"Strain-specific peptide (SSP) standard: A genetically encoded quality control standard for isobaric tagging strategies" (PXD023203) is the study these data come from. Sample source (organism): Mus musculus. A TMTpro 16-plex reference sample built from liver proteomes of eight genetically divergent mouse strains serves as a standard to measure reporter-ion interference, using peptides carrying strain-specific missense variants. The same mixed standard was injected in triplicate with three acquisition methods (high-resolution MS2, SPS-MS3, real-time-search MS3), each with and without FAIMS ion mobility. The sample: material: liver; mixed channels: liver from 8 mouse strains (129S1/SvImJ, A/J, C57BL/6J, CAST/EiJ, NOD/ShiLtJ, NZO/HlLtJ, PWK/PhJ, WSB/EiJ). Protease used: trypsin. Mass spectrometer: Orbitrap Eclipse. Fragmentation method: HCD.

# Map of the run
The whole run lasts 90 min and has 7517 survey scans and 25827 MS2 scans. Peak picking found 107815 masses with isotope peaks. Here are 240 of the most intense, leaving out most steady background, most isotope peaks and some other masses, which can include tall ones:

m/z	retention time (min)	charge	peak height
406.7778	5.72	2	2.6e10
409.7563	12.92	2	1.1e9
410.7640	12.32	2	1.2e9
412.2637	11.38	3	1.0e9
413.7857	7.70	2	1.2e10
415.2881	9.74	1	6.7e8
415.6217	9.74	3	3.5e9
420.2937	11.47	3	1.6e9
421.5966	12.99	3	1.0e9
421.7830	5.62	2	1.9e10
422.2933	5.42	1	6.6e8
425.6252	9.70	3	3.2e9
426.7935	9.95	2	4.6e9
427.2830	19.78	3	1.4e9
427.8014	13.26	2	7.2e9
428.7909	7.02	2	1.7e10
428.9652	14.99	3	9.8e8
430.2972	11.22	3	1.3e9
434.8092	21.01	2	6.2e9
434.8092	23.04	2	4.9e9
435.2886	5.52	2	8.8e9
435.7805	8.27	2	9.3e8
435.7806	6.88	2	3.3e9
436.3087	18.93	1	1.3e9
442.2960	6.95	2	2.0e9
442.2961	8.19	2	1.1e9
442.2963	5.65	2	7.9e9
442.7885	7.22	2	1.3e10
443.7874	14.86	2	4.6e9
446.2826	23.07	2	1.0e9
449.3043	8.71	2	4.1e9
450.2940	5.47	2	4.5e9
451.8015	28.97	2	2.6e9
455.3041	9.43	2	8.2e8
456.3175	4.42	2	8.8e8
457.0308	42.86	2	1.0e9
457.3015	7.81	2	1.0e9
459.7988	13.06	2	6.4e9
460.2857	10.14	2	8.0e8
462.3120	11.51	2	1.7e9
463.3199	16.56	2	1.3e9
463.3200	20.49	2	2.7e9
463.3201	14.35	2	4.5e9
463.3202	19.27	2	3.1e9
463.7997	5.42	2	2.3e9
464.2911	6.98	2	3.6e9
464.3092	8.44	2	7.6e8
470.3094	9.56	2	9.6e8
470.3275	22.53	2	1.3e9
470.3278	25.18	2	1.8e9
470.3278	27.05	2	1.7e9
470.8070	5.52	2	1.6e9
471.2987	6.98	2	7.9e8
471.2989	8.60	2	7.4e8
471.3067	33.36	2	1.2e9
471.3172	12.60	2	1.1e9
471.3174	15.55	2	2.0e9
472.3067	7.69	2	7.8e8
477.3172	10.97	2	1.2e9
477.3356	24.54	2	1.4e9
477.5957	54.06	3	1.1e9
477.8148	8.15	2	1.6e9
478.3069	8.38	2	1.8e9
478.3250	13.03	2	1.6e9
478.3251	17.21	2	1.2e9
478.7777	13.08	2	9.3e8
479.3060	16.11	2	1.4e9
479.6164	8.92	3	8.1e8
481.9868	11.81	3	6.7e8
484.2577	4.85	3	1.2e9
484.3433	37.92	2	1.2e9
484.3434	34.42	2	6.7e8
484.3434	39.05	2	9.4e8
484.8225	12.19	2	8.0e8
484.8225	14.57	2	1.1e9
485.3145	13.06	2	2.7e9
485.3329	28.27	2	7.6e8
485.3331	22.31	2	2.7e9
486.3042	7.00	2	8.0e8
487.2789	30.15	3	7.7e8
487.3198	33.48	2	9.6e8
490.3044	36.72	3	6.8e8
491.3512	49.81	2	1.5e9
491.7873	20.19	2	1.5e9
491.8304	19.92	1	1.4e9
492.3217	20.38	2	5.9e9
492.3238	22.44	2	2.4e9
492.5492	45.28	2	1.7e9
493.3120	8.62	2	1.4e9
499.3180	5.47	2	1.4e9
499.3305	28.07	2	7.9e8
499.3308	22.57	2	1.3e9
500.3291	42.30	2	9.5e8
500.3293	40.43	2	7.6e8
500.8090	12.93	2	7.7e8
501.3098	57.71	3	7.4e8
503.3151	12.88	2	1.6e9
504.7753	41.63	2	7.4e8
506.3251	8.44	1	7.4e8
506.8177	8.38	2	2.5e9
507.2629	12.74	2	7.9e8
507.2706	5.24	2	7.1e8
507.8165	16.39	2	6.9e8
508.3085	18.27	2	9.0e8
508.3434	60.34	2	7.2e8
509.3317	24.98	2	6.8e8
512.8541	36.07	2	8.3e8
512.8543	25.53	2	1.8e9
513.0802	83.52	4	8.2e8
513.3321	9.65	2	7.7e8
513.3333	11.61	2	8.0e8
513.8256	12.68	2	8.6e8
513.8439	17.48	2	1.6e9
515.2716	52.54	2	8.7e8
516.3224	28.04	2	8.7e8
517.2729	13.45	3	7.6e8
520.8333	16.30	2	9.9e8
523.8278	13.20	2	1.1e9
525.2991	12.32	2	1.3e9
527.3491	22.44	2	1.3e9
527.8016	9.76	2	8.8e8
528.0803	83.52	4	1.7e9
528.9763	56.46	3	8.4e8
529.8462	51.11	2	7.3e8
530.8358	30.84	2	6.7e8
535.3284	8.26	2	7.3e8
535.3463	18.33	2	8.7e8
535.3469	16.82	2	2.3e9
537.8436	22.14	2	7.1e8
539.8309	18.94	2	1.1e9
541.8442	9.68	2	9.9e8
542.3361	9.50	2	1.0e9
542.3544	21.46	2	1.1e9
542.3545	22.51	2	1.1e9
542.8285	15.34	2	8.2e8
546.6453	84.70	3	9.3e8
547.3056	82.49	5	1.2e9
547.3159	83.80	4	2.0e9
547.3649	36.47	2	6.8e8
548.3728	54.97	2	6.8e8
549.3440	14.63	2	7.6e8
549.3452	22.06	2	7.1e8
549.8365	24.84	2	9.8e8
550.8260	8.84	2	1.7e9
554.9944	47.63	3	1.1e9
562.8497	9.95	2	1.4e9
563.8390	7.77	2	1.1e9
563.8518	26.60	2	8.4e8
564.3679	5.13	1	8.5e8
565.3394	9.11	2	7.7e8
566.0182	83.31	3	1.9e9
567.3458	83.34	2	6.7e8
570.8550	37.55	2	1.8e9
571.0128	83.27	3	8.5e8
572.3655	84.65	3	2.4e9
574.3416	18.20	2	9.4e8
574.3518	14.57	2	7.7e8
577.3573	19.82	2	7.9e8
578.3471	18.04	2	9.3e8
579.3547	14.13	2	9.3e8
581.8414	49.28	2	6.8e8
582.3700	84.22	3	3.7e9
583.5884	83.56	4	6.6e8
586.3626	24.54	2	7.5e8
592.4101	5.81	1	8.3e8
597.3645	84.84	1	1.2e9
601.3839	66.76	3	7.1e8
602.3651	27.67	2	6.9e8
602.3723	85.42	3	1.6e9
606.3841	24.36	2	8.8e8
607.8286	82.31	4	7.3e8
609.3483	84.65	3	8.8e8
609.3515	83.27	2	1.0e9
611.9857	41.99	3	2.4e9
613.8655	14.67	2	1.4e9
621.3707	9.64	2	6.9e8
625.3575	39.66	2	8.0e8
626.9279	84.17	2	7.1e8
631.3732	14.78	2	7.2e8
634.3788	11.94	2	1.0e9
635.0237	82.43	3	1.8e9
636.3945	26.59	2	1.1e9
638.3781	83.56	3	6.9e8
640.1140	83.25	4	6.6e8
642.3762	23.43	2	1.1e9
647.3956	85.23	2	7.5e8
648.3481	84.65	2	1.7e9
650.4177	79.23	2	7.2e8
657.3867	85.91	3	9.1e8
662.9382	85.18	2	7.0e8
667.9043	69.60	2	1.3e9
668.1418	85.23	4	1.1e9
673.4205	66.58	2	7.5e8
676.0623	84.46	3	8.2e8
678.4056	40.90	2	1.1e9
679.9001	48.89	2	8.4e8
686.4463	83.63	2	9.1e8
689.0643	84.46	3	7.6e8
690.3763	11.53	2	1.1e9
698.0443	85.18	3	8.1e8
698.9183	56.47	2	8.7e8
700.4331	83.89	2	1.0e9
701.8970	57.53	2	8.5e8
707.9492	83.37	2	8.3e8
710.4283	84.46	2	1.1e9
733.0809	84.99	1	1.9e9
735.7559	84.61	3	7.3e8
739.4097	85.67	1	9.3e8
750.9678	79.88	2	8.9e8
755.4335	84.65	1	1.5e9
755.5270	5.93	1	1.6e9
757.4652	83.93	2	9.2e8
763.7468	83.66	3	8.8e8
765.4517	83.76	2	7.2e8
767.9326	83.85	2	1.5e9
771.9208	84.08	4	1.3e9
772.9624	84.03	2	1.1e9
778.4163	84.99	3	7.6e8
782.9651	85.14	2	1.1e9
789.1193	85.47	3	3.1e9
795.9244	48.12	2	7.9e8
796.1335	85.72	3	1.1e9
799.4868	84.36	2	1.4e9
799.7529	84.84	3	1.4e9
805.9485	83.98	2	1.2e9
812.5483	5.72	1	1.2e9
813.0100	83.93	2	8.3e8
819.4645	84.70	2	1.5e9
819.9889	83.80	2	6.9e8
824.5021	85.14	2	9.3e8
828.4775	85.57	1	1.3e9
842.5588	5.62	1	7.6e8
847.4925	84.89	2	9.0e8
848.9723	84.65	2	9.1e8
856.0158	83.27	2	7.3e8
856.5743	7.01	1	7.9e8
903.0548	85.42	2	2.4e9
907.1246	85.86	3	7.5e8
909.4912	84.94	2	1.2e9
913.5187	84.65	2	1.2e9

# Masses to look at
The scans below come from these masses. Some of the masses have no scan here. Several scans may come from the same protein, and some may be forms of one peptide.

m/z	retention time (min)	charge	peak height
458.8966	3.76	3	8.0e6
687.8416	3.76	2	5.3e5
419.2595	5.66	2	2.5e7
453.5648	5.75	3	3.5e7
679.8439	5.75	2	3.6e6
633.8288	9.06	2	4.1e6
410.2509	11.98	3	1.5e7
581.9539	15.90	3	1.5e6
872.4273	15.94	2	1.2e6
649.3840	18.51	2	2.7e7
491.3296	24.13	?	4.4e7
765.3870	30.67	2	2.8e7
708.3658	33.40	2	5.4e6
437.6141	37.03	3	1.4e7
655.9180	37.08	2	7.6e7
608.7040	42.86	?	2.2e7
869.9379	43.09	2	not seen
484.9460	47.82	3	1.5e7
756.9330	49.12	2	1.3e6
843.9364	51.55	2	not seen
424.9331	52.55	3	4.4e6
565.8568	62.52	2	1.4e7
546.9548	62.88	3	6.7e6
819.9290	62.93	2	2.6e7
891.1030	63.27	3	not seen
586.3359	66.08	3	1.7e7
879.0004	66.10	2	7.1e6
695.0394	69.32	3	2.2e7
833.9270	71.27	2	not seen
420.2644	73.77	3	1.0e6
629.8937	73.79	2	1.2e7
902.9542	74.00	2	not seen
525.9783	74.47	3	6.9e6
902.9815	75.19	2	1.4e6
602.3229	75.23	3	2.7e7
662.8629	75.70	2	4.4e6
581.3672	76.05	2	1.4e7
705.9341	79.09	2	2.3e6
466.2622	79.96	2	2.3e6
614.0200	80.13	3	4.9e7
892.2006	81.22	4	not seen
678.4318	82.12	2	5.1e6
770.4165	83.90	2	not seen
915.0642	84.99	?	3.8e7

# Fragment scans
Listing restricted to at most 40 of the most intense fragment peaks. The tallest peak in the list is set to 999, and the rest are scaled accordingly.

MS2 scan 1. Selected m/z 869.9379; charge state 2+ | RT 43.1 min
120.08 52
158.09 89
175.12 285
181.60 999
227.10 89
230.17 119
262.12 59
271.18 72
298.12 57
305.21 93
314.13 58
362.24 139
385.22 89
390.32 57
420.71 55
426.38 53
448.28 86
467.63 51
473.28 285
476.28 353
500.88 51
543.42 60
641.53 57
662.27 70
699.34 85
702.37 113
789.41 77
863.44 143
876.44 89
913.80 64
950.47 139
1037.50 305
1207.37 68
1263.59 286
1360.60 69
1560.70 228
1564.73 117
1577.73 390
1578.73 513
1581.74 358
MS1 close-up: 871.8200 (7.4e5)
Peptide call: [+304.2071]-GNPESSFNEANLR (confident, 99%)
Protein: a variant or close relative of Cytochrome P450 2D10 (Cyp2d10, P24456)
Explained peaks:
* 175.12 = y1
* 473.28 = y4
* 863.44 = y7
* 950.47 = y8
* 1037.50 = y9
* 1263.59 = y11
* 362.24 = b1
* 476.28 = b2
* 702.37 = b4
* 789.41 = b5
* 876.44 = b6
* 158.09 = y1-NH3
* 271.18 = y2-NH3
* 385.22 = y3-NH3
* 699.34 = y6-NH3
* 1360.60 = y12-NH3
* 448.28 = a2
* 227.10 = PE internal
* 262.12 = FN internal
* 314.13 = PES internal
* 662.27 = PESSFN internal
* 120.08 = imm F
* 305.21 = whole tag

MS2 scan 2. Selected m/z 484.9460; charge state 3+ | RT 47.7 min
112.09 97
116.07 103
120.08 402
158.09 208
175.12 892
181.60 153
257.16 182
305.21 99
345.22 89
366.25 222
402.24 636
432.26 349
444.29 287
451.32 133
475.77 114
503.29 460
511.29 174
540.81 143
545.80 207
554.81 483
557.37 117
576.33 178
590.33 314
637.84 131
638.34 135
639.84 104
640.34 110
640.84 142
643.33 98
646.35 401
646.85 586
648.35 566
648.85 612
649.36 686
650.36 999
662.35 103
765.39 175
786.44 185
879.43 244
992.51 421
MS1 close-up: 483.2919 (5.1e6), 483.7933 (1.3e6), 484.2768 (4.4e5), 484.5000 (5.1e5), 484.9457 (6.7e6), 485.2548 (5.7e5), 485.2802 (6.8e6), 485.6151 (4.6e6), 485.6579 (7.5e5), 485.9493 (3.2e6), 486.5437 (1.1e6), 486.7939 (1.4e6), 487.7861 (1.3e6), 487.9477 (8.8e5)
Peptide call: [+304.2071]-RLNDFASAVR (confident, 99%)
Protein: Cytochrome c oxidase subunit 5A, mitochondrial (Cox5a, P12787)
Explained peaks:
* 175.12 = y1
* 345.22 = y3
* 432.26 = y4
* 503.29 = y5
* 650.36 = y6
* 765.39 = y7
* 879.43 = y8
* 992.51 = y9
* 402.24 = b4^2+
* 475.77 = b5^2+
* 511.29 = b6^2+
* 554.81 = b7^2+
* 590.33 = b8^2+
* 158.09 = y1-NH3
* 257.16 = y2-NH3
* 557.37 = b2-NH3
* 786.44 = b4-NH3
* 545.80 = b7-H2O^2+
* 112.09 = imm R-NH3
* 120.08 = imm F
* 305.21 = whole tag

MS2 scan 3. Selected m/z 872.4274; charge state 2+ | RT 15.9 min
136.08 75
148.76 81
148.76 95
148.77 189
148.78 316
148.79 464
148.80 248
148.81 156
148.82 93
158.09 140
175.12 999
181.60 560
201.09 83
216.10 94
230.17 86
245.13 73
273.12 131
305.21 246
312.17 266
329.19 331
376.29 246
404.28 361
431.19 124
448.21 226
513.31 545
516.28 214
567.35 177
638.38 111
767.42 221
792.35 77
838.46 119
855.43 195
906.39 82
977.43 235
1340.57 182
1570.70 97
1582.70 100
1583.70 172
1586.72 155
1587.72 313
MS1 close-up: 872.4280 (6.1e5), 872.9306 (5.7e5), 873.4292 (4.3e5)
Peptide call: [+304.2071]-VYAEANSQESADR (confident, 99%)
Protein: Phosphoacetylglucosamine mutase (Pgm3, Q9CYR6)
Explained peaks:
* 175.12 = y1
* 448.21 = y4
* 792.35 = y7
* 906.39 = y8
* 977.43 = y9
* 1340.57 = y12
* 404.28 = b1
* 567.35 = b2
* 638.38 = b3
* 767.42 = b4
* 838.46 = b5
* 158.09 = y1-NH3
* 273.12 = y2-NH3
* 431.19 = y4-NH3
* 376.29 = a1
* 201.09 = AE internal
* 216.10 = SQ internal
* 136.08 = imm Y
* 305.21 = whole tag

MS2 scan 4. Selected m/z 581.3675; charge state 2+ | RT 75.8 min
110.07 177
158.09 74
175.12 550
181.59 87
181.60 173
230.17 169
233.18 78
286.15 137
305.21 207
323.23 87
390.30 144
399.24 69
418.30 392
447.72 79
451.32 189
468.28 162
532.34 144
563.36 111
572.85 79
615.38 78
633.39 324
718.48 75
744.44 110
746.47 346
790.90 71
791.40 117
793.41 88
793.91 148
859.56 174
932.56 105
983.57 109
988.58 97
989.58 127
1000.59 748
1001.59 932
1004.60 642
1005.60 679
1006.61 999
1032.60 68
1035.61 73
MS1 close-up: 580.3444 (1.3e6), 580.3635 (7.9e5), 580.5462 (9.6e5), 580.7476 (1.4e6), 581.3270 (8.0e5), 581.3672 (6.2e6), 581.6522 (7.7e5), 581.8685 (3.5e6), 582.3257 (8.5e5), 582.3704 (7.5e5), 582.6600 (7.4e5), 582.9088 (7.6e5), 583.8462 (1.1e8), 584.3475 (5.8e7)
Peptide call: [+304.2071]-LNTLLQR (confident, 99%)
Protein: Heterogeneous nuclear ribonucleoprotein U (Hnrnpu, Q8VEK3)
Explained peaks:
* 175.12 = y1
* 744.44 = y6
* 418.30 = b1
* 532.34 = b2
* 633.39 = b3
* 746.47 = b4
* 859.56 = b5
* 158.09 = y1-NH3
* 286.15 = y2-NH3
* 399.24 = y3-NH3
* 615.38 = b3-H2O
* 390.30 = a1
* 718.48 = a4
* 572.85 = p-NH3^2+
* 305.21 = whole tag

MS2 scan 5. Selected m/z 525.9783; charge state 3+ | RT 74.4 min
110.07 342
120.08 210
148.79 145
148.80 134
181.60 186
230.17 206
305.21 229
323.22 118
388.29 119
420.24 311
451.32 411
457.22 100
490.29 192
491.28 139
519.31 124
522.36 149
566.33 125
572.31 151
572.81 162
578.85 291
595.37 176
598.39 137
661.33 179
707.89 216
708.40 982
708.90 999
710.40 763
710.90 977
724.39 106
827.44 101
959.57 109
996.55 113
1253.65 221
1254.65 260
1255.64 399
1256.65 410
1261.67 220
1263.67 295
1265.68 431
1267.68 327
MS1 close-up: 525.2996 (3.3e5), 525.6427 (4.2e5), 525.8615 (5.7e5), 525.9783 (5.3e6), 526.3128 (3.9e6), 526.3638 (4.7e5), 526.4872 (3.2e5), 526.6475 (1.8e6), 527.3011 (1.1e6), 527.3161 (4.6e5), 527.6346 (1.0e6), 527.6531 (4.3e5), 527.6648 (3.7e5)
Peptide call: [+304.2071]-DVIIVDSGK[+304.2071] plus a sodium ion in place of a proton (+21.982 Da), site not determined (doubtful, 30%)
Protein: Peptidyl-prolyl cis-trans isomerase B (Ppib, P24369), if the peptide is right
Explained peaks:
* 451.32 = y1
* 595.37 = y3
* 578.85 = y8^2+
* 420.24 = b1
* 519.31 = b2
* 305.21 = whole tag

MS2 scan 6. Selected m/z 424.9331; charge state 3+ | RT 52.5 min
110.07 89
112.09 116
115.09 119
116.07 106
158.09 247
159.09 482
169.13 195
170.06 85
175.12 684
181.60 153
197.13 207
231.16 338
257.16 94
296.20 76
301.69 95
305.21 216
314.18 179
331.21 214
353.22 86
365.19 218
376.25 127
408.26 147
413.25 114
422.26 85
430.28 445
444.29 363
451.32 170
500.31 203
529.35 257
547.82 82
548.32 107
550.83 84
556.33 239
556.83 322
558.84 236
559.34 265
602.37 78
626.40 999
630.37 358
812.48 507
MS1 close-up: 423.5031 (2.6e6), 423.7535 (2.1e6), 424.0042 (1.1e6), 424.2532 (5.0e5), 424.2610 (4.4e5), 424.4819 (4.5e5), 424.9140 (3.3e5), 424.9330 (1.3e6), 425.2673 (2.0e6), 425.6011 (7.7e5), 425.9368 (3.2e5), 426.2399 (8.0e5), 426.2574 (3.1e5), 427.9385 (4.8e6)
Peptide call: [+304.2071]-RWPVVGVR (confident, 99%)
Protein: Glycerol-3-phosphate dehydrogenase, mitochondrial (Gpd2, Q64521)
Explained peaks:
* 175.12 = y1
* 331.21 = y3
* 430.28 = y4
* 529.35 = y5
* 626.40 = y6
* 812.48 = y7
* 231.16 = b1^2+
* 422.26 = b4^2+
* 500.31 = b6^2+
* 158.09 = y1-NH3
* 257.16 = y2-NH3
* 314.18 = y3-NH3
* 413.25 = y4-NH3
* 630.37 = b2-NH3
* 169.13 = PV-CO internal
* 197.13 = PV internal
* 296.20 = PVV internal
* 353.22 = PVVG internal
* 112.09 = imm R-NH3
* 159.09 = imm W
* 305.21 = whole tag

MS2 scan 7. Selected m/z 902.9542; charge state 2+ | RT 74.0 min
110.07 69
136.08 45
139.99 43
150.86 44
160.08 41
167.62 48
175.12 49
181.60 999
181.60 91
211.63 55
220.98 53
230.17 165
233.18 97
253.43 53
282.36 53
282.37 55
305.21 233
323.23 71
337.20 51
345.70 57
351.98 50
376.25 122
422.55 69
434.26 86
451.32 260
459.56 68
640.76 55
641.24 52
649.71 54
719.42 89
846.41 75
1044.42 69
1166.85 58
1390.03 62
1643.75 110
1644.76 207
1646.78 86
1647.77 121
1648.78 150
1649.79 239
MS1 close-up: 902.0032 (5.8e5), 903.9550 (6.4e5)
Peptide call: unidentified

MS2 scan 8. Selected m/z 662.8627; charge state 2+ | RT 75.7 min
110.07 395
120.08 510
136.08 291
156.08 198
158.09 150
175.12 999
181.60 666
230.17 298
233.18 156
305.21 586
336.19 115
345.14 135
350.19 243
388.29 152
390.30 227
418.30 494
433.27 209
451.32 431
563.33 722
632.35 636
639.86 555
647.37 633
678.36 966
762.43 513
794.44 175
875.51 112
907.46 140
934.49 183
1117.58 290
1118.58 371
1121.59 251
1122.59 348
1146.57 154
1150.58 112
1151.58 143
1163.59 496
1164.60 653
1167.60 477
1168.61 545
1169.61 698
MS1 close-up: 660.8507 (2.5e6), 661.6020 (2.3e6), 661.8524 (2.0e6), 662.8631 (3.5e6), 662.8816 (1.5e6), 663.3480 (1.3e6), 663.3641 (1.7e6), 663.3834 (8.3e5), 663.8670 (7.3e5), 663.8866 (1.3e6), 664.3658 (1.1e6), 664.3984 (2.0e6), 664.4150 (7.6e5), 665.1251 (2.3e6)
Peptide call: [+304.2071]-LNDFAS[+27.9949]AVR (leaning, 70%)
Protein: Cytochrome c oxidase subunit 5A, mitochondrial (Cox5a, P12787), if the peptide is right
Explained peaks:
* 175.12 = y1
* 678.36 = y6
* 418.30 = b1
* 647.37 = b3
* 794.44 = b4
* 158.09 = y1-NH3
* 390.30 = a1
* 120.08 = imm F
* 305.21 = whole tag

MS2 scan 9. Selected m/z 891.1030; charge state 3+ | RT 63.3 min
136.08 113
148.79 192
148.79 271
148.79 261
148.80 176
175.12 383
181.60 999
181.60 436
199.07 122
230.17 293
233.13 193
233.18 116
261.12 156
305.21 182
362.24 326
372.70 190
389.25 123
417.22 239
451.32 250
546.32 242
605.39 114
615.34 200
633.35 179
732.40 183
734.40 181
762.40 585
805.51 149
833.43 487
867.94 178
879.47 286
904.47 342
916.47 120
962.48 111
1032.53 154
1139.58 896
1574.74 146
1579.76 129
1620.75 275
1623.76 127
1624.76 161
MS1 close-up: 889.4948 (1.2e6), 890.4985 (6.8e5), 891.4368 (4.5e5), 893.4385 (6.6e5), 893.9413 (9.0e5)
Peptide call: [+304.2071]-GPSSEAAQEGDAQPYFSQSVGVR (confident, 99%)
Protein: Protein transport protein Sec16A (Sec16a, E9QAT4)
Explained peaks:
* 175.12 = y1
* 732.40 = y7
* 879.47 = y8
* 1139.58 = y10
* 362.24 = b1
* 546.32 = b3
* 633.35 = b4
* 762.40 = b5
* 833.43 = b6
* 904.47 = b7
* 1032.53 = b8
* 615.34 = b4-H2O
* 734.40 = a5
* 233.13 = PY-CO internal
* 261.12 = PY internal
* 136.08 = imm Y
* 305.21 = whole tag

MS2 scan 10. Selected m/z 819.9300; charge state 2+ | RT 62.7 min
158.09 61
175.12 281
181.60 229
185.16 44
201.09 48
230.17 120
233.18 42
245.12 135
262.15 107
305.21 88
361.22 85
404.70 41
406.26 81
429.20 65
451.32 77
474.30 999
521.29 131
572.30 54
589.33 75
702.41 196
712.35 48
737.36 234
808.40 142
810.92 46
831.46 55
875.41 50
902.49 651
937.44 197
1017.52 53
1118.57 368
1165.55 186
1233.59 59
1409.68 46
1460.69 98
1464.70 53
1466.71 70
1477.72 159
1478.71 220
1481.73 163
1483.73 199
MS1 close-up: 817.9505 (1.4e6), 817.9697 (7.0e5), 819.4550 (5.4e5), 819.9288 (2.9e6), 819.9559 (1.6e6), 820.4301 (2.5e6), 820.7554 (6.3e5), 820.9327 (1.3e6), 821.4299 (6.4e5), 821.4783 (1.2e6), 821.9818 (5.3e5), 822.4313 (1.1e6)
Peptide call: [+304.2071]-TDTDAELDLVSR (confident, 99%)
Protein: C-1-tetrahydrofolate synthase, cytoplasmic (Mthfd1, Q922D8)
Explained peaks:
* 175.12 = y1
* 262.15 = y2
* 361.22 = y3
* 474.30 = y4
* 589.33 = y5
* 702.41 = y6
* 831.46 = y7
* 902.49 = y8
* 1017.52 = y9
* 1118.57 = y10
* 1233.59 = y11
* 406.26 = b1
* 521.29 = b2
* 737.36 = b4
* 808.40 = b5
* 937.44 = b6
* 1165.55 = b8
* 158.09 = y1-NH3
* 245.12 = y2-NH3
* 572.30 = y5-NH3
* 810.92 = p-H2O^2+
* 201.09 = AE internal
* 429.20 = DAEL internal
* 305.21 = whole tag

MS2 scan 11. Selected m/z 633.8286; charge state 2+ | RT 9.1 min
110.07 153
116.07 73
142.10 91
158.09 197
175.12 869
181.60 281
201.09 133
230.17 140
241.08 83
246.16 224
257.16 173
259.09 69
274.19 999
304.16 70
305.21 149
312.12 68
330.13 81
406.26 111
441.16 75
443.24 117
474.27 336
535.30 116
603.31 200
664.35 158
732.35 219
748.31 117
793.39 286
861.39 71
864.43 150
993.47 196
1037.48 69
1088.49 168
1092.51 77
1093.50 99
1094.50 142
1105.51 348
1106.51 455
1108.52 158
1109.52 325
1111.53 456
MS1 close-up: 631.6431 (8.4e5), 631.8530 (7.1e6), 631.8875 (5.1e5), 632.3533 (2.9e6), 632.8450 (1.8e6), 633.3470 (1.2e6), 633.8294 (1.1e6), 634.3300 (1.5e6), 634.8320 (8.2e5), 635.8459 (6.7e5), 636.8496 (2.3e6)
Peptide call: [+304.2071]-TEEEAEVR (confident, 99%)
Protein: Pinin (Pnn, O35691)
Explained peaks:
* 175.12 = y1
* 274.19 = y2
* 474.27 = y4
* 603.31 = y5
* 732.35 = y6
* 861.39 = y7
* 406.26 = b1
* 535.30 = b2
* 664.35 = b3
* 793.39 = b4
* 864.43 = b5
* 993.47 = b6
* 158.09 = y1-NH3
* 257.16 = y2-NH3
* 201.09 = EA internal
* 241.08 = EE-H2O internal
* 259.09 = EE internal
* 312.12 = EEA-H2O internal
* 330.13 = EEA internal
* 305.21 = whole tag

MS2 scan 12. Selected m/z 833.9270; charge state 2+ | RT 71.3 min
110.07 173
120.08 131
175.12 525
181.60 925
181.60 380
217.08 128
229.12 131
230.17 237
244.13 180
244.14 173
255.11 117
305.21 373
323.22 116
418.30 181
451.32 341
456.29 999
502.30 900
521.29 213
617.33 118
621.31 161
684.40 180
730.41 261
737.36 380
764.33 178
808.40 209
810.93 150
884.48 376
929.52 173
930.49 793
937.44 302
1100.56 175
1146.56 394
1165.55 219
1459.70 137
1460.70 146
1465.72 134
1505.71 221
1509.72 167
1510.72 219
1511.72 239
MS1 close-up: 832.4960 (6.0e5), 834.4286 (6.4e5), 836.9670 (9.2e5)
Against scan 10, the neutral mass is about 27.99 Da heavier. Recurring here: that scan's b2, b4, b5, b6, b8 and y1. Moved by the same mass: scan 10's y4 to 502.30, y5 to 617.33, y6 to 730.41, y8 to 930.49, y10 to 1146.56.
Peptide call: [+304.2071]-TDTDAELDLVS[+27.9949]R (fairly confident, 85%)
Protein: C-1-tetrahydrofolate synthase, cytoplasmic (Mthfd1, Q922D8)
Explained peaks:
* 175.12 = y1
* 502.30 = y4
* 617.33 = y5
* 730.41 = y6
* 930.49 = y8
* 1146.56 = y10
* 521.29 = b2
* 737.36 = b4
* 808.40 = b5
* 937.44 = b6
* 1165.55 = b8
* 305.21 = whole tag

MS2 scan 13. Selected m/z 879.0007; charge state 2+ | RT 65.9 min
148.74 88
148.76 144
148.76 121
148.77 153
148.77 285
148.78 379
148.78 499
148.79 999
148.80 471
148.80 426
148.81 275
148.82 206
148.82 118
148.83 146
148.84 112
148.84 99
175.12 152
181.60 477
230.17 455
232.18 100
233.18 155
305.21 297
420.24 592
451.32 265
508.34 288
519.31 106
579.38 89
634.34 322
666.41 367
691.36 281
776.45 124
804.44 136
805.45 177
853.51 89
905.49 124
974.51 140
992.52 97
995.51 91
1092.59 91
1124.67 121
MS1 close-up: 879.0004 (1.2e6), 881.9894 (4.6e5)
Peptide call: [+304.2071]-DVDGLTSVSAGK[+304.2071] (confident, 99%)
Protein: C-1-tetrahydrofolate synthase, cytoplasmic (Mthfd1, Q922D8)
Explained peaks:
* 451.32 = y1
* 508.34 = y2
* 579.38 = y3
* 666.41 = y4
* 420.24 = b1
* 519.31 = b2
* 634.34 = b3
* 691.36 = b4
* 804.44 = b5
* 905.49 = b6
* 992.52 = b7
* 974.51 = b7-H2O
* 776.45 = a5
* 305.21 = whole tag

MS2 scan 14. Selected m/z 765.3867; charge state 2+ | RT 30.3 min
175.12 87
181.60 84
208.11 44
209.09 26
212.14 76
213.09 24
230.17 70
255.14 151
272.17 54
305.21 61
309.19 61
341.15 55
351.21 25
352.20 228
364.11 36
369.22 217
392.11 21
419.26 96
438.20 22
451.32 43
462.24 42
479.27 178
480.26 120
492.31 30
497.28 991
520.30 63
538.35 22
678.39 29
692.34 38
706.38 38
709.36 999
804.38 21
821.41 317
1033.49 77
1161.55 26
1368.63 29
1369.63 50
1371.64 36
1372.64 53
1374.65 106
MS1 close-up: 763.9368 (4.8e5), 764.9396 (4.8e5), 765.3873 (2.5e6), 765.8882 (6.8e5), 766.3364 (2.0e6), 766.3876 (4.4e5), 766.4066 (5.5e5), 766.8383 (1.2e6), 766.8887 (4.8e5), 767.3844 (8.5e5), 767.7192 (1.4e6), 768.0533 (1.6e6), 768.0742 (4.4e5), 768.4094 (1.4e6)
Peptide call: [+304.2071]-NTWDPDQPPR (confident, 99%)
Protein: Cytochrome P450 2D10 (Cyp2d10, P24456)
Explained peaks:
* 175.12 = y1
* 272.17 = y2
* 369.22 = y3
* 497.28 = y4
* 709.36 = y6
* 419.26 = b1
* 520.30 = b2
* 706.38 = b3
* 821.41 = b4
* 1033.49 = b6
* 1161.55 = b7
* 255.14 = y2-NH3
* 351.21 = y3-H2O
* 352.20 = y3-NH3
* 479.27 = y4-H2O
* 480.26 = y4-NH3
* 692.34 = y6-NH3
* 804.38 = b4-NH3
* 492.31 = a2
* 678.39 = a3
* 213.09 = DP internal
* 341.15 = PDQ internal
* 438.20 = PDQP internal
* 305.21 = whole tag

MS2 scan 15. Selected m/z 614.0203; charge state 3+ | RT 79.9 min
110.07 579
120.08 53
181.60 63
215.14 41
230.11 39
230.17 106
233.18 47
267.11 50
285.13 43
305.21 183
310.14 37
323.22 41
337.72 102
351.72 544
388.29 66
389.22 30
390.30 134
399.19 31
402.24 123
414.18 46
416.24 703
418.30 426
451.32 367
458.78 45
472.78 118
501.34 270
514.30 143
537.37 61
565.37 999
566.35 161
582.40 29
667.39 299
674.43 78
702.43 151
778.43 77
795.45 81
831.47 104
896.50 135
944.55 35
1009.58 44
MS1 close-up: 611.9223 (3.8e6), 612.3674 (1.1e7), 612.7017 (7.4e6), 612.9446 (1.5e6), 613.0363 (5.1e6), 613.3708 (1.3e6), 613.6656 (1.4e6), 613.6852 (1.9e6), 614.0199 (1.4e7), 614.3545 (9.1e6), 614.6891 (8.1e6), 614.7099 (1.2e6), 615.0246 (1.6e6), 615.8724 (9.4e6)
Peptide call: [+304.2071]-IFHELTQTDK[+304.2071] (confident, 99%)
Protein: C-1-tetrahydrofolate synthase, cytoplasmic (Mthfd1, Q922D8)
Explained peaks:
* 451.32 = y1
* 566.35 = y2
* 667.39 = y3
* 795.45 = y4
* 896.50 = y5
* 1009.58 = y6
* 418.30 = b1
* 565.37 = b2
* 702.43 = b3
* 351.72 = b3^2+
* 831.47 = b4
* 416.24 = b4^2+
* 944.55 = b5
* 472.78 = b5^2+
* 778.43 = y4-NH3
* 389.22 = y4-H2O^2+
* 514.30 = b6-H2O^2+
* 390.30 = a1
* 537.37 = a2
* 674.43 = a3
* 215.14 = LT internal
* 230.11 = TQ internal
* 267.11 = HE internal
* 285.13 = FH internal
* 414.18 = FHE internal
* 110.07 = imm H
* 120.08 = imm F
* 305.21 = whole tag

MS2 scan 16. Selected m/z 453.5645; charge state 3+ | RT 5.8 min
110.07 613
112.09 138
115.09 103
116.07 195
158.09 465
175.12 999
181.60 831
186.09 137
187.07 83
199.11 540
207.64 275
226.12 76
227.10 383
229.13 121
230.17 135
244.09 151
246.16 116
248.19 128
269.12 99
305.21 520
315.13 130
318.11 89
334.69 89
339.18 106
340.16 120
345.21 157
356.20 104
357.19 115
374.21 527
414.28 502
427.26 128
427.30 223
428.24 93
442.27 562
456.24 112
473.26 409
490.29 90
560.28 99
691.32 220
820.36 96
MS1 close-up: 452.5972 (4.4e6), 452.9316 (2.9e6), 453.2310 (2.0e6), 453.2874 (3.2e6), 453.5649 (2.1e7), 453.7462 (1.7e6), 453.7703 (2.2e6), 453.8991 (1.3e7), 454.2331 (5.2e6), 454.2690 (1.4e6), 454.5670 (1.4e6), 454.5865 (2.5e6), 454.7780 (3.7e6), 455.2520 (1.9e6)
Peptide call: [+304.2071]-HPEMADQAR (confident, 99%)
Protein: Cytochrome P450 2D10 (Cyp2d10, P24456) (or a close relative)
Explained peaks:
* 175.12 = y1
* 246.16 = y2
* 374.21 = y3
* 560.28 = y5
* 691.32 = y6
* 820.36 = y7
* 442.27 = b1
* 334.69 = b3^2+
* 158.09 = y1-NH3
* 229.13 = y2-NH3
* 356.20 = y3-H2O
* 357.19 = y3-NH3
* 414.28 = a1
* 187.07 = AD internal
* 199.11 = PE-CO internal
* 227.10 = PE internal
* 244.09 = DQ internal
* 315.13 = ADQ internal
* 318.11 = MAD internal
* 110.07 = imm H
* 112.09 = imm R-NH3
* 305.21 = whole tag

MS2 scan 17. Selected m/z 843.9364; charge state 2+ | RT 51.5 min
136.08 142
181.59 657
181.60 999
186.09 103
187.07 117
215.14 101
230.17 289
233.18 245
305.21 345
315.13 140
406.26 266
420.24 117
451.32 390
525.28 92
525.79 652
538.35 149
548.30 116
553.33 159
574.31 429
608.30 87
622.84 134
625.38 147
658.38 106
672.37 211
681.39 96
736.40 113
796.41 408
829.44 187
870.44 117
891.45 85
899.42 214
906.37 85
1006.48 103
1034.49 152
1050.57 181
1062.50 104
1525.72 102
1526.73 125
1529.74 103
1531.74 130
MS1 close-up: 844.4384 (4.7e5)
Peptide call: [+304.2071]-TFQDCYSSK[+304.2071] (confident, 99%)
Protein: Enoyl-CoA hydratase, mitochondrial (Echs1, Q8BH95)
Explained peaks:
* 451.32 = y1
* 538.35 = y2
* 625.38 = y3
* 891.45 = y5
* 1006.48 = y6
* 406.26 = b1
* 553.33 = b2
* 681.39 = b3
* 796.41 = b4
* 899.42 = b5
* 1062.50 = b6
* 1034.49 = a6
* 136.08 = imm Y
* 305.21 = whole tag

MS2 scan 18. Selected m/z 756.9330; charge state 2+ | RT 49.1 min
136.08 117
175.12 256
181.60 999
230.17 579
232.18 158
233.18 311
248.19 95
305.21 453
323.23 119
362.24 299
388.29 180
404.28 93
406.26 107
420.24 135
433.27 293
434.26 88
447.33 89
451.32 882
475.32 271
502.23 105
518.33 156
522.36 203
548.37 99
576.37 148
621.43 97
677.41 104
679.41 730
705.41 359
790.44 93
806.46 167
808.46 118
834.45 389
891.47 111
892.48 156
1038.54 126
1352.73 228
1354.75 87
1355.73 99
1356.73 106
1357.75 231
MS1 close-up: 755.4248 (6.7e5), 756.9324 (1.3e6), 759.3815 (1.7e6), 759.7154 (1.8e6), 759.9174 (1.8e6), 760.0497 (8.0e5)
Peptide call: [+304.2071]-GITEEPMK[+304.2071] (confident, 99%)
Protein: Apoptotic chromatin condensation inducer in the nucleus (Acin1, Q9JIX8)
Explained peaks:
* 451.32 = y1
* 679.41 = y3
* 808.46 = y4
* 1038.54 = y6
* 362.24 = b1
* 475.32 = b2
* 576.37 = b3
* 705.41 = b4
* 834.45 = b5
* 790.44 = y4-H2O
* 447.33 = a2
* 548.37 = a3
* 677.41 = a4
* 806.46 = a5
* 305.21 = whole tag

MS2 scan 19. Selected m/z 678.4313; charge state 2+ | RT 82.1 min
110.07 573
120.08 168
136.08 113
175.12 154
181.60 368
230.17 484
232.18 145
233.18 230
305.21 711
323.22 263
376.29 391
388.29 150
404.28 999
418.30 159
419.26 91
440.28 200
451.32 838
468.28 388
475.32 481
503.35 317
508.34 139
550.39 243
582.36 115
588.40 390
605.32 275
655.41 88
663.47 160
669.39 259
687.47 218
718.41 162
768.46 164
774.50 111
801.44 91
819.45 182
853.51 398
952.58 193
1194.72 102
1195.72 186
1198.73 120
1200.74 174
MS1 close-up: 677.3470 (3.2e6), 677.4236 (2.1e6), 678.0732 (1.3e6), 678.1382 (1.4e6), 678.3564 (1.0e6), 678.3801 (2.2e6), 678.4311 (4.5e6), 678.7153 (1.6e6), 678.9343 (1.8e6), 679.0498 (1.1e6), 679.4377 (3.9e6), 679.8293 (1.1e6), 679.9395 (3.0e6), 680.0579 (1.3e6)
Peptide call: [+304.2071]-VAIVSMK[+304.2071] (confident, 99%)
Protein: Bifunctional UDP-N-acetylglucosamine 2-epimerase/N-acetylmannosamine kinase (Gne, Q91WG8)
Explained peaks:
* 451.32 = y1
* 582.36 = y2
* 669.39 = y3
* 768.46 = y4
* 952.58 = y6
* 404.28 = b1
* 475.32 = b2
* 588.40 = b3
* 687.47 = b4
* 774.50 = b5
* 468.28 = y6-NH3^2+
* 376.29 = a1
* 305.21 = whole tag

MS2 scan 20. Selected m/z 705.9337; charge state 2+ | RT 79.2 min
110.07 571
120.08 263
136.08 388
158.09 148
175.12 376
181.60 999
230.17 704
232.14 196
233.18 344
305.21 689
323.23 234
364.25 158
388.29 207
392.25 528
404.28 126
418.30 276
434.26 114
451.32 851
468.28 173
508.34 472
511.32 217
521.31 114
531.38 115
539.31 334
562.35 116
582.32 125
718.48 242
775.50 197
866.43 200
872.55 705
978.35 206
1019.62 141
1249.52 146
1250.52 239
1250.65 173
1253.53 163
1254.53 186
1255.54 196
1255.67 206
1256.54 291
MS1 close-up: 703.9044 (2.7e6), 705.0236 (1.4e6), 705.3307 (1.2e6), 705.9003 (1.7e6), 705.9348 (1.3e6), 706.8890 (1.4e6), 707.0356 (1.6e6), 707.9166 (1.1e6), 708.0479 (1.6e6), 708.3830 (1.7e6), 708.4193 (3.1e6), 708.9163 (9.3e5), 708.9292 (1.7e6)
Peptide call: [+304.2071]-SFPGPLGK[+304.2071] (confident, 99%)
Protein: Protein transport protein Sec16A (Sec16a, E9QAT4)
Explained peaks:
* 451.32 = y1
* 508.34 = y2
* 718.48 = y4
* 775.50 = y5
* 872.55 = y6
* 1019.62 = y7
* 392.25 = b1
* 539.31 = b2
* 521.31 = b2-H2O
* 364.25 = a1
* 511.32 = a2
* 120.08 = imm F
* 305.21 = whole tag

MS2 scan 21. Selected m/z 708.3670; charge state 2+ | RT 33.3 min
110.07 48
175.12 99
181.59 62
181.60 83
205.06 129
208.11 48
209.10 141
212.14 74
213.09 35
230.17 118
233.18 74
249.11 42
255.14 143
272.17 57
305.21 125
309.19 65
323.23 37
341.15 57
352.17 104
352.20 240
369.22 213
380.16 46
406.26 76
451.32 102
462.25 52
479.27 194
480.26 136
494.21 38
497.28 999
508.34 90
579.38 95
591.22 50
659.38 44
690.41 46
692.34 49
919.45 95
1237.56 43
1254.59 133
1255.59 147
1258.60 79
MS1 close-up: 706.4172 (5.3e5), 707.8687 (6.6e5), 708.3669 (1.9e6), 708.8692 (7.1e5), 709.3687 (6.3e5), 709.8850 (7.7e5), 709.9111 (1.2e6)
Against scan 14, the neutral mass is about 114.04 Da lighter. The peaks in common include scan 14's y1, y2, y3 and y4. Moved by the same mass: scan 14's b2 to 406.26 (b1 here), b6 to 919.45 (b5 here).
Peptide call: [+304.2071]-TWDPDQPPR (confident, 99%)
Protein: Cytochrome P450 2D10 (Cyp2d10, P24456) (or a close relative)
Explained peaks:
* 175.12 = y1
* 272.17 = y2
* 369.22 = y3
* 497.28 = y4
* 406.26 = b1
* 919.45 = b5
* 255.14 = y2-NH3
* 352.20 = y3-NH3
* 479.27 = y4-H2O
* 480.26 = y4-NH3
* 692.34 = y6-NH3
* 213.09 = DP internal
* 341.15 = PDQ internal
* 305.21 = whole tag

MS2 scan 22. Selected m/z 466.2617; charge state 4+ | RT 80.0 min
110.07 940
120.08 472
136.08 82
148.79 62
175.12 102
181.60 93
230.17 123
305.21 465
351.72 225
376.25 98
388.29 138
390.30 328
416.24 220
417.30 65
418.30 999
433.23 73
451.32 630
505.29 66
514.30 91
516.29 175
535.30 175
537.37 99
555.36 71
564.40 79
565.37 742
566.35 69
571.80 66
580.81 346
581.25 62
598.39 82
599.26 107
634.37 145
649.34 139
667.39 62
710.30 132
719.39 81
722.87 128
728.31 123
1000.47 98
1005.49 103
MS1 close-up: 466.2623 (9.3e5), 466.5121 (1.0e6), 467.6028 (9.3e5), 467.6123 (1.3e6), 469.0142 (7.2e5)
Peptide call: unknown

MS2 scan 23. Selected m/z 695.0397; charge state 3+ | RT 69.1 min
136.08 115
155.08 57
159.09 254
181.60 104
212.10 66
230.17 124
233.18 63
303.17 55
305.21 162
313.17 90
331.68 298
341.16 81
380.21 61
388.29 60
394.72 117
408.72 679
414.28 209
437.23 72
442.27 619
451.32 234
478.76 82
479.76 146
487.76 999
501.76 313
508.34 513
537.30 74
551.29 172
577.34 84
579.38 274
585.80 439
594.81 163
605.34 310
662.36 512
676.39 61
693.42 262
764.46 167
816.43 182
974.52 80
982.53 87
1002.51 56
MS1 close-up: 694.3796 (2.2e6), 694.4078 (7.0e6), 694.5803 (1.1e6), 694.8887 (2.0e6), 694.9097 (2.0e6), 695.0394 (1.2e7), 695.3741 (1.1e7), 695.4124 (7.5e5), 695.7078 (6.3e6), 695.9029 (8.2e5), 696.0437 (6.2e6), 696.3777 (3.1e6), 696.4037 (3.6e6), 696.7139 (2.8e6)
Peptide call: [+304.2071]-HYGPGWVSMANAGK[+304.2071] (confident, 99%)
Protein: Peptidyl-prolyl cis-trans isomerase B (Ppib, P24369)
Explained peaks:
* 451.32 = y1
* 508.34 = y2
* 579.38 = y3
* 693.42 = y4
* 764.46 = y5
* 982.53 = y7
* 442.27 = b1
* 605.34 = b2
* 303.17 = b2^2+
* 662.36 = b3
* 331.68 = b3^2+
* 380.21 = b4^2+
* 816.43 = b5
* 408.72 = b5^2+
* 1002.51 = b6
* 501.76 = b6^2+
* 551.29 = b7^2+
* 594.81 = b8^2+
* 676.39 = y4-NH3
* 585.80 = b8-H2O^2+
* 414.28 = a1
* 577.34 = a2
* 974.52 = a6
* 155.08 = GP internal
* 212.10 = GPG internal
* 341.16 = PGW internal
* 136.08 = imm Y
* 159.09 = imm W
* 305.21 = whole tag

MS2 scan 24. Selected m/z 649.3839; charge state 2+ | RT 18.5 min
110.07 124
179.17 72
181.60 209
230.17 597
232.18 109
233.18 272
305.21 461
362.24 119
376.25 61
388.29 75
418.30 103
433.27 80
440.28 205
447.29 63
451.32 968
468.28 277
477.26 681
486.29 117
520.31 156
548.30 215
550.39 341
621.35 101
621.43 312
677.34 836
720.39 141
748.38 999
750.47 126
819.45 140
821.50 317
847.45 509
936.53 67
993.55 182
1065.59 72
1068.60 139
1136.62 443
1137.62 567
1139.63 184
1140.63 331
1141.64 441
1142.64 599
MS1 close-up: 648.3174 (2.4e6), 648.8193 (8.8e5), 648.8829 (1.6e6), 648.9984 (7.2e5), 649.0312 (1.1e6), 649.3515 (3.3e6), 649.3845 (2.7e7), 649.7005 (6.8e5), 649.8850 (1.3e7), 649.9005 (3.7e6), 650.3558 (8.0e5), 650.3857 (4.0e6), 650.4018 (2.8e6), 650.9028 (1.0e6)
Peptide call: [+304.2071]-GDAEAVK[+304.2071] (confident, 99%)
Protein: Legumain (Lgmn, O89017)
Explained peaks:
* 451.32 = y1
* 550.39 = y2
* 621.43 = y3
* 750.47 = y4
* 821.50 = y5
* 936.53 = y6
* 362.24 = b1
* 477.26 = b2
* 548.30 = b3
* 677.34 = b4
* 748.38 = b5
* 847.45 = b6
* 520.31 = a3
* 720.39 = a5
* 819.45 = a6
* 305.21 = whole tag

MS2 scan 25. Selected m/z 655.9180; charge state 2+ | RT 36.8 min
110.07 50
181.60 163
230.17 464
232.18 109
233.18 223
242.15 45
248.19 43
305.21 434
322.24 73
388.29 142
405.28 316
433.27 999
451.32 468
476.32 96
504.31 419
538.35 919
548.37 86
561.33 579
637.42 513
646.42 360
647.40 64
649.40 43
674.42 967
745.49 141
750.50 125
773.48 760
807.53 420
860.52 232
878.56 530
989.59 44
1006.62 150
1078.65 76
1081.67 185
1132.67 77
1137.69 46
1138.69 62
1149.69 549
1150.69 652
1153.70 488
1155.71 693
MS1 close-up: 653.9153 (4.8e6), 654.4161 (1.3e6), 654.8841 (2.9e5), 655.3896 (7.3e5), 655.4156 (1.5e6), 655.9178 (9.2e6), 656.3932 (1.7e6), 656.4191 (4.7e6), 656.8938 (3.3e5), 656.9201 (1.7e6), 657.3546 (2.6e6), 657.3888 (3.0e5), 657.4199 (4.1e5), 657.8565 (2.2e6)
Peptide call: [+304.2071]-QAGLVSK[+304.2071] (confident, 99%)
Protein: Enoyl-CoA hydratase, mitochondrial (Echs1, Q8BH95)
Explained peaks:
* 451.32 = y1
* 538.35 = y2
* 637.42 = y3
* 750.50 = y4
* 807.53 = y5
* 878.56 = y6
* 433.27 = b1
* 504.31 = b2
* 561.33 = b3
* 674.42 = b4
* 773.48 = b5
* 860.52 = b6
* 405.28 = a1
* 476.32 = a2
* 646.42 = a4
* 745.49 = a5
* 647.40 = p-NH3^2+
* 242.15 = AGL internal
* 305.21 = whole tag

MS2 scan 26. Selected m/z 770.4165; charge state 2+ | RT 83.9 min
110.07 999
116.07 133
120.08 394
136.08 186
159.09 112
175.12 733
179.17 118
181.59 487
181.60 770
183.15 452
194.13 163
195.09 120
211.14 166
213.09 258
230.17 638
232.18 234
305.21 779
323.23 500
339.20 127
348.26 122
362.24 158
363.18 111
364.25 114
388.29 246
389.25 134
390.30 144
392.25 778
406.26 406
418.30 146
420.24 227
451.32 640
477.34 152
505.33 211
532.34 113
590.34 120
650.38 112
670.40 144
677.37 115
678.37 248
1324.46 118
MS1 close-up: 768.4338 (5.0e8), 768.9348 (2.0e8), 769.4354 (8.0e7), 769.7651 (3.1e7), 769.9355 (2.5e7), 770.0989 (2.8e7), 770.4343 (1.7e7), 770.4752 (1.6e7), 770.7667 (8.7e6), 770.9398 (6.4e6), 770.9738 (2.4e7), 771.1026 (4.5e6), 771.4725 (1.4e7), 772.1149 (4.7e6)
Peptide call: unassigned

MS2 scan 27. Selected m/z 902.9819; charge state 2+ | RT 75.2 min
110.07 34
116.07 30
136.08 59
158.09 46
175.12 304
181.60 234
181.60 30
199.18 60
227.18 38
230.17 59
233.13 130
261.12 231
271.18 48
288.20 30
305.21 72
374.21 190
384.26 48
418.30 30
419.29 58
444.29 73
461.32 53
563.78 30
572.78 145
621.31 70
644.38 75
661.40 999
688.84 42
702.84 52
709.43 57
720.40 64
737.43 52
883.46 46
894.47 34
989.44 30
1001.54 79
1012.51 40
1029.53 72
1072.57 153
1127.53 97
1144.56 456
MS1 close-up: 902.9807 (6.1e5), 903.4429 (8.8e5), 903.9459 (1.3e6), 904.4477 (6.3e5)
Peptide call: [+304.2071]-RFEYEDPYLIR (confident, 99%)
Protein: Cytochrome P450 2D10 (Cyp2d10, P24456) (or a close relative)
Explained peaks:
* 175.12 = y1
* 288.20 = y2
* 661.40 = y5
* 461.32 = b1
* 737.43 = b3
* 1029.53 = b5
* 1144.56 = b6
* 572.78 = b6^2+
* 621.31 = b7^2+
* 702.84 = b8^2+
* 158.09 = y1-NH3
* 271.18 = y2-NH3
* 384.26 = y3-NH3
* 644.38 = y5-NH3
* 720.40 = b3-NH3
* 883.46 = b4-NH3
* 1012.51 = b5-NH3
* 1127.53 = b6-NH3
* 563.78 = b6-H2O^2+
* 709.43 = a3
* 1001.54 = a5
* 894.47 = p-NH3^2+
* 199.18 = LI-CO internal
* 227.18 = LI internal
* 233.13 = PY-CO internal
* 261.12 = PY internal
* 374.21 = PYL internal
* 136.08 = imm Y
* 305.21 = whole tag

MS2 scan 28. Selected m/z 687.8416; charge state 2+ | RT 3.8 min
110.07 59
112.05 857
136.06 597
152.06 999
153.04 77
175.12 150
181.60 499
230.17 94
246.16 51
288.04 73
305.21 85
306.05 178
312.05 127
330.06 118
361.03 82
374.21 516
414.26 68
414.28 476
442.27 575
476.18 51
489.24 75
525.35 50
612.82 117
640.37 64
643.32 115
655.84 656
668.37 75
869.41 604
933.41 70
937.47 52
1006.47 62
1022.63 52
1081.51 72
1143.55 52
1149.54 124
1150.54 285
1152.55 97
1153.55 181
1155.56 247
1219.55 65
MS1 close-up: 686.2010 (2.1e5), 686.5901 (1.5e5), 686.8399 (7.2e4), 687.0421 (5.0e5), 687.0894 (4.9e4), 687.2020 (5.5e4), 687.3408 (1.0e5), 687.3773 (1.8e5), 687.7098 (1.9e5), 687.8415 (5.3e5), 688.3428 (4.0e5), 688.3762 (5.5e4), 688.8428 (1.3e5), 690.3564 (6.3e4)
Compared with scan 16, the neutral mass is about 16.00 Da heavier. The peaks in common include that scan's b1, y1, y2 and y3.
Peptide call: [+304.2071]-HPEM[+15.9949]ADQAR (confident, 99%)
Protein: Cytochrome P450 2D10 (Cyp2d10, P24456) (or a close relative)
Explained peaks:
* 175.12 = y1
* 246.16 = y2
* 374.21 = y3
* 489.24 = y4
* 933.41 = y8
* 442.27 = b1
* 668.37 = b3
* 643.32 = y6-CH4SO
* 869.41 = y8-CH4SO
* 937.47 = b6-CH4SO
* 414.28 = a1
* 640.37 = a3
* 655.84 = p-CH4SO^2+
* 110.07 = imm H
* 305.21 = whole tag

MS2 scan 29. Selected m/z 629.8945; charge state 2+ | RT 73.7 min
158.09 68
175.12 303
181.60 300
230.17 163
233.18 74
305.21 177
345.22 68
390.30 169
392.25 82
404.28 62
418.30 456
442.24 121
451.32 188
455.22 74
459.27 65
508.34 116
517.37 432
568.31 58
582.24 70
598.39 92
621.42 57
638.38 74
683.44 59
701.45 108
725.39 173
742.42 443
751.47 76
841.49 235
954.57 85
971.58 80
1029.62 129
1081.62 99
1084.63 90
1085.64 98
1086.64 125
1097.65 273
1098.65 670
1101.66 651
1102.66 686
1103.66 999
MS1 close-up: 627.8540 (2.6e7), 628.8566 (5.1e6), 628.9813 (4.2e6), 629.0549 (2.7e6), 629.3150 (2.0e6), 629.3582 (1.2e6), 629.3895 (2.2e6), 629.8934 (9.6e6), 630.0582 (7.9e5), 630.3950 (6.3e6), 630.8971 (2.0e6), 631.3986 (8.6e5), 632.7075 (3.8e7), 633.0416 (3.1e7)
Peptide call: [+304.2071]-LVPSVNGIR (confident, 99%)
Protein: C-1-tetrahydrofolate synthase, cytoplasmic (Mthfd1, Q922D8)
Explained peaks:
* 175.12 = y1
* 345.22 = y3
* 459.27 = y4
* 742.42 = y7
* 841.49 = y8
* 418.30 = b1
* 517.37 = b2
* 701.45 = b4
* 971.58 = b7
* 158.09 = y1-NH3
* 442.24 = y4-NH3
* 725.39 = y7-NH3
* 683.44 = b4-H2O
* 390.30 = a1
* 455.22 = PSVNG internal
* 568.31 = PSVNGI internal
* 305.21 = whole tag

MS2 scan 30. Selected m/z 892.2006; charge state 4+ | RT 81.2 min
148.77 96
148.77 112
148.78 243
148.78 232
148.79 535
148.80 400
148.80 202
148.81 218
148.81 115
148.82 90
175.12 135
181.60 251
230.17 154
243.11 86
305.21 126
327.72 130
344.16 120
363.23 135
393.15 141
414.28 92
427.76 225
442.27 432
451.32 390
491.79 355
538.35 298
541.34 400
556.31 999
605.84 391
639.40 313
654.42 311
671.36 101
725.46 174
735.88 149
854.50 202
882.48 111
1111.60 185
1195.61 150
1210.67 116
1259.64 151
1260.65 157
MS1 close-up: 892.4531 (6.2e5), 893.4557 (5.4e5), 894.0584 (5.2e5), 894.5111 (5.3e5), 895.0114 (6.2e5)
Peptide call: [+304.2071]-HVIAEQEVMETNQVESIEPSENETSK[+304.2071] (confident, 99%)
Protein: Pinin (Pnn, O35691)
Explained peaks:
* 451.32 = y1
* 538.35 = y2
* 639.40 = y3
* 882.48 = y5
* 1195.61 = y8
* 442.27 = b1
* 541.34 = b2
* 654.42 = b3
* 327.72 = b3^2+
* 725.46 = b4
* 363.23 = b4^2+
* 854.50 = b5
* 427.76 = b5^2+
* 491.79 = b6^2+
* 1111.60 = b7
* 556.31 = b7^2+
* 1210.67 = b8
* 605.84 = b8^2+
* 671.36 = b9^2+
* 735.88 = b10^2+
* 414.28 = a1
* 243.11 = NQ internal
* 344.16 = TNQ internal
* 305.21 = whole tag

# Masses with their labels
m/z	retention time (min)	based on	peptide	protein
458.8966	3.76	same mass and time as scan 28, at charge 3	[+304.2071]-HPEM[+15.9949]ADQAR	Cyp2d10 (or a close relative)
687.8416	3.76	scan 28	[+304.2071]-HPEM[+15.9949]ADQAR	Cyp2d10 (or a close relative)
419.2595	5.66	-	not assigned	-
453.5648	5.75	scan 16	[+304.2071]-HPEMADQAR	Cyp2d10 (or a close relative)
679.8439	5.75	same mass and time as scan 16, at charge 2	[+304.2071]-HPEMADQAR	Cyp2d10 (or a close relative)
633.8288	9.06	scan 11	[+304.2071]-TEEEAEVR	Pnn
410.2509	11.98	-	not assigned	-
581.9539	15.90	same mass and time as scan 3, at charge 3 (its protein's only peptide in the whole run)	[+304.2071]-VYAEANSQESADR	Pgm3 (rests on one peptide)
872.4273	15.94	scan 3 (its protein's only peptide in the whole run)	[+304.2071]-VYAEANSQESADR	Pgm3 (rests on one peptide)
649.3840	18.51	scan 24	[+304.2071]-GDAEAVK[+304.2071]	Lgmn
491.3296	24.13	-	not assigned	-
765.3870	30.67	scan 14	[+304.2071]-NTWDPDQPPR	Cyp2d10
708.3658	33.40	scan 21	[+304.2071]-TWDPDQPPR	Cyp2d10 (or a close relative)
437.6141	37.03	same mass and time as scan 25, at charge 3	[+304.2071]-QAGLVSK[+304.2071]	Echs1
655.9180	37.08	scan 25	[+304.2071]-QAGLVSK[+304.2071]	Echs1
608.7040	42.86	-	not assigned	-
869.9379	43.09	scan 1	[+304.2071]-GNPESSFNEANLR	a variant or close relative of Cyp2d10
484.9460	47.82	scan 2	[+304.2071]-RLNDFASAVR	Cox5a
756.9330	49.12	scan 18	[+304.2071]-GITEEPMK[+304.2071]	Acin1
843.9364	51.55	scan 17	[+304.2071]-TFQDCYSSK[+304.2071]	Echs1
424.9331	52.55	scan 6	[+304.2071]-RWPVVGVR	Gpd2
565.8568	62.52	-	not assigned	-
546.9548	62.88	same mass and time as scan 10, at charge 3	[+304.2071]-TDTDAELDLVSR	Mthfd1
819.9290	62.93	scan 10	[+304.2071]-TDTDAELDLVSR	Mthfd1
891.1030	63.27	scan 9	[+304.2071]-GPSSEAAQEGDAQPYFSQSVGVR	Sec16a
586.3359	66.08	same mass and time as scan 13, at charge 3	[+304.2071]-DVDGLTSVSAGK[+304.2071]	Mthfd1
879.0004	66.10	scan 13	[+304.2071]-DVDGLTSVSAGK[+304.2071]	Mthfd1
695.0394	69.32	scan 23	[+304.2071]-HYGPGWVSMANAGK[+304.2071]	Ppib
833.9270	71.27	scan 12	[+304.2071]-TDTDAELDLVS[+27.9949]R	Mthfd1
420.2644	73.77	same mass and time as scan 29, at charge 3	[+304.2071]-LVPSVNGIR	Mthfd1
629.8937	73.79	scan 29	[+304.2071]-LVPSVNGIR	Mthfd1
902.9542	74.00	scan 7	not assigned	-
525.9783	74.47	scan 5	[+304.2071]-DVIIVDSGK[+304.2071], carrying a sodium ion in place of a proton (+21.982 Da) at an undetermined site (only a guess)	Ppib, if the peptide is right
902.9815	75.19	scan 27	[+304.2071]-RFEYEDPYLIR	Cyp2d10 (or a close relative)
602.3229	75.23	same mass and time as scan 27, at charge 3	[+304.2071]-RFEYEDPYLIR	Cyp2d10 (or a close relative)
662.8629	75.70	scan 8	[+304.2071]-LNDFAS[+27.9949]AVR (uncertain)	Cox5a, if the peptide is right
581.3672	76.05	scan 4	[+304.2071]-LNTLLQR	Hnrnpu
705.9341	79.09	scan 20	[+304.2071]-SFPGPLGK[+304.2071]	Sec16a
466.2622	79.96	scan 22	not assigned	-
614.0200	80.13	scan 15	[+304.2071]-IFHELTQTDK[+304.2071]	Mthfd1
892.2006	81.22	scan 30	[+304.2071]-HVIAEQEVMETNQVESIEPSENETSK[+304.2071]	Pnn
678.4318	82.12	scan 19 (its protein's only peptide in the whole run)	[+304.2071]-VAIVSMK[+304.2071]	Gne (rests on one peptide)
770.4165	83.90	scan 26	not assigned	-
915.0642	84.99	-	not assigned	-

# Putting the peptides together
- Scans 1, 14, 16, 21, 27 and 28: 5 peptides of Cytochrome P450 2D10 (Cyp2d10, P24456) or of its close relatives.
- Scans 9 and 20: 2 peptides of Protein transport protein Sec16A (Sec16a, E9QAT4). These scans cover residues 419-441 and 1511-1518 of its 2357 residues.
- Scans 10, 12, 13, 15 and 29: 4 peptides of C-1-tetrahydrofolate synthase, cytoplasmic (Mthfd1, Q922D8). These scans cover residues 123-134, 464-473, 479-487 and 761-772 of its 935 residues.
- Scans 11 and 30: 2 peptides of Pinin (Pnn, O35691). These scans cover residues 365-372 and 397-422 of its 725 residues.
- Scans 17 and 25: 2 peptides of Enoyl-CoA hydratase, mitochondrial (Echs1, Q8BH95). These scans cover residues 107-115 and 205-211 of its 290 residues.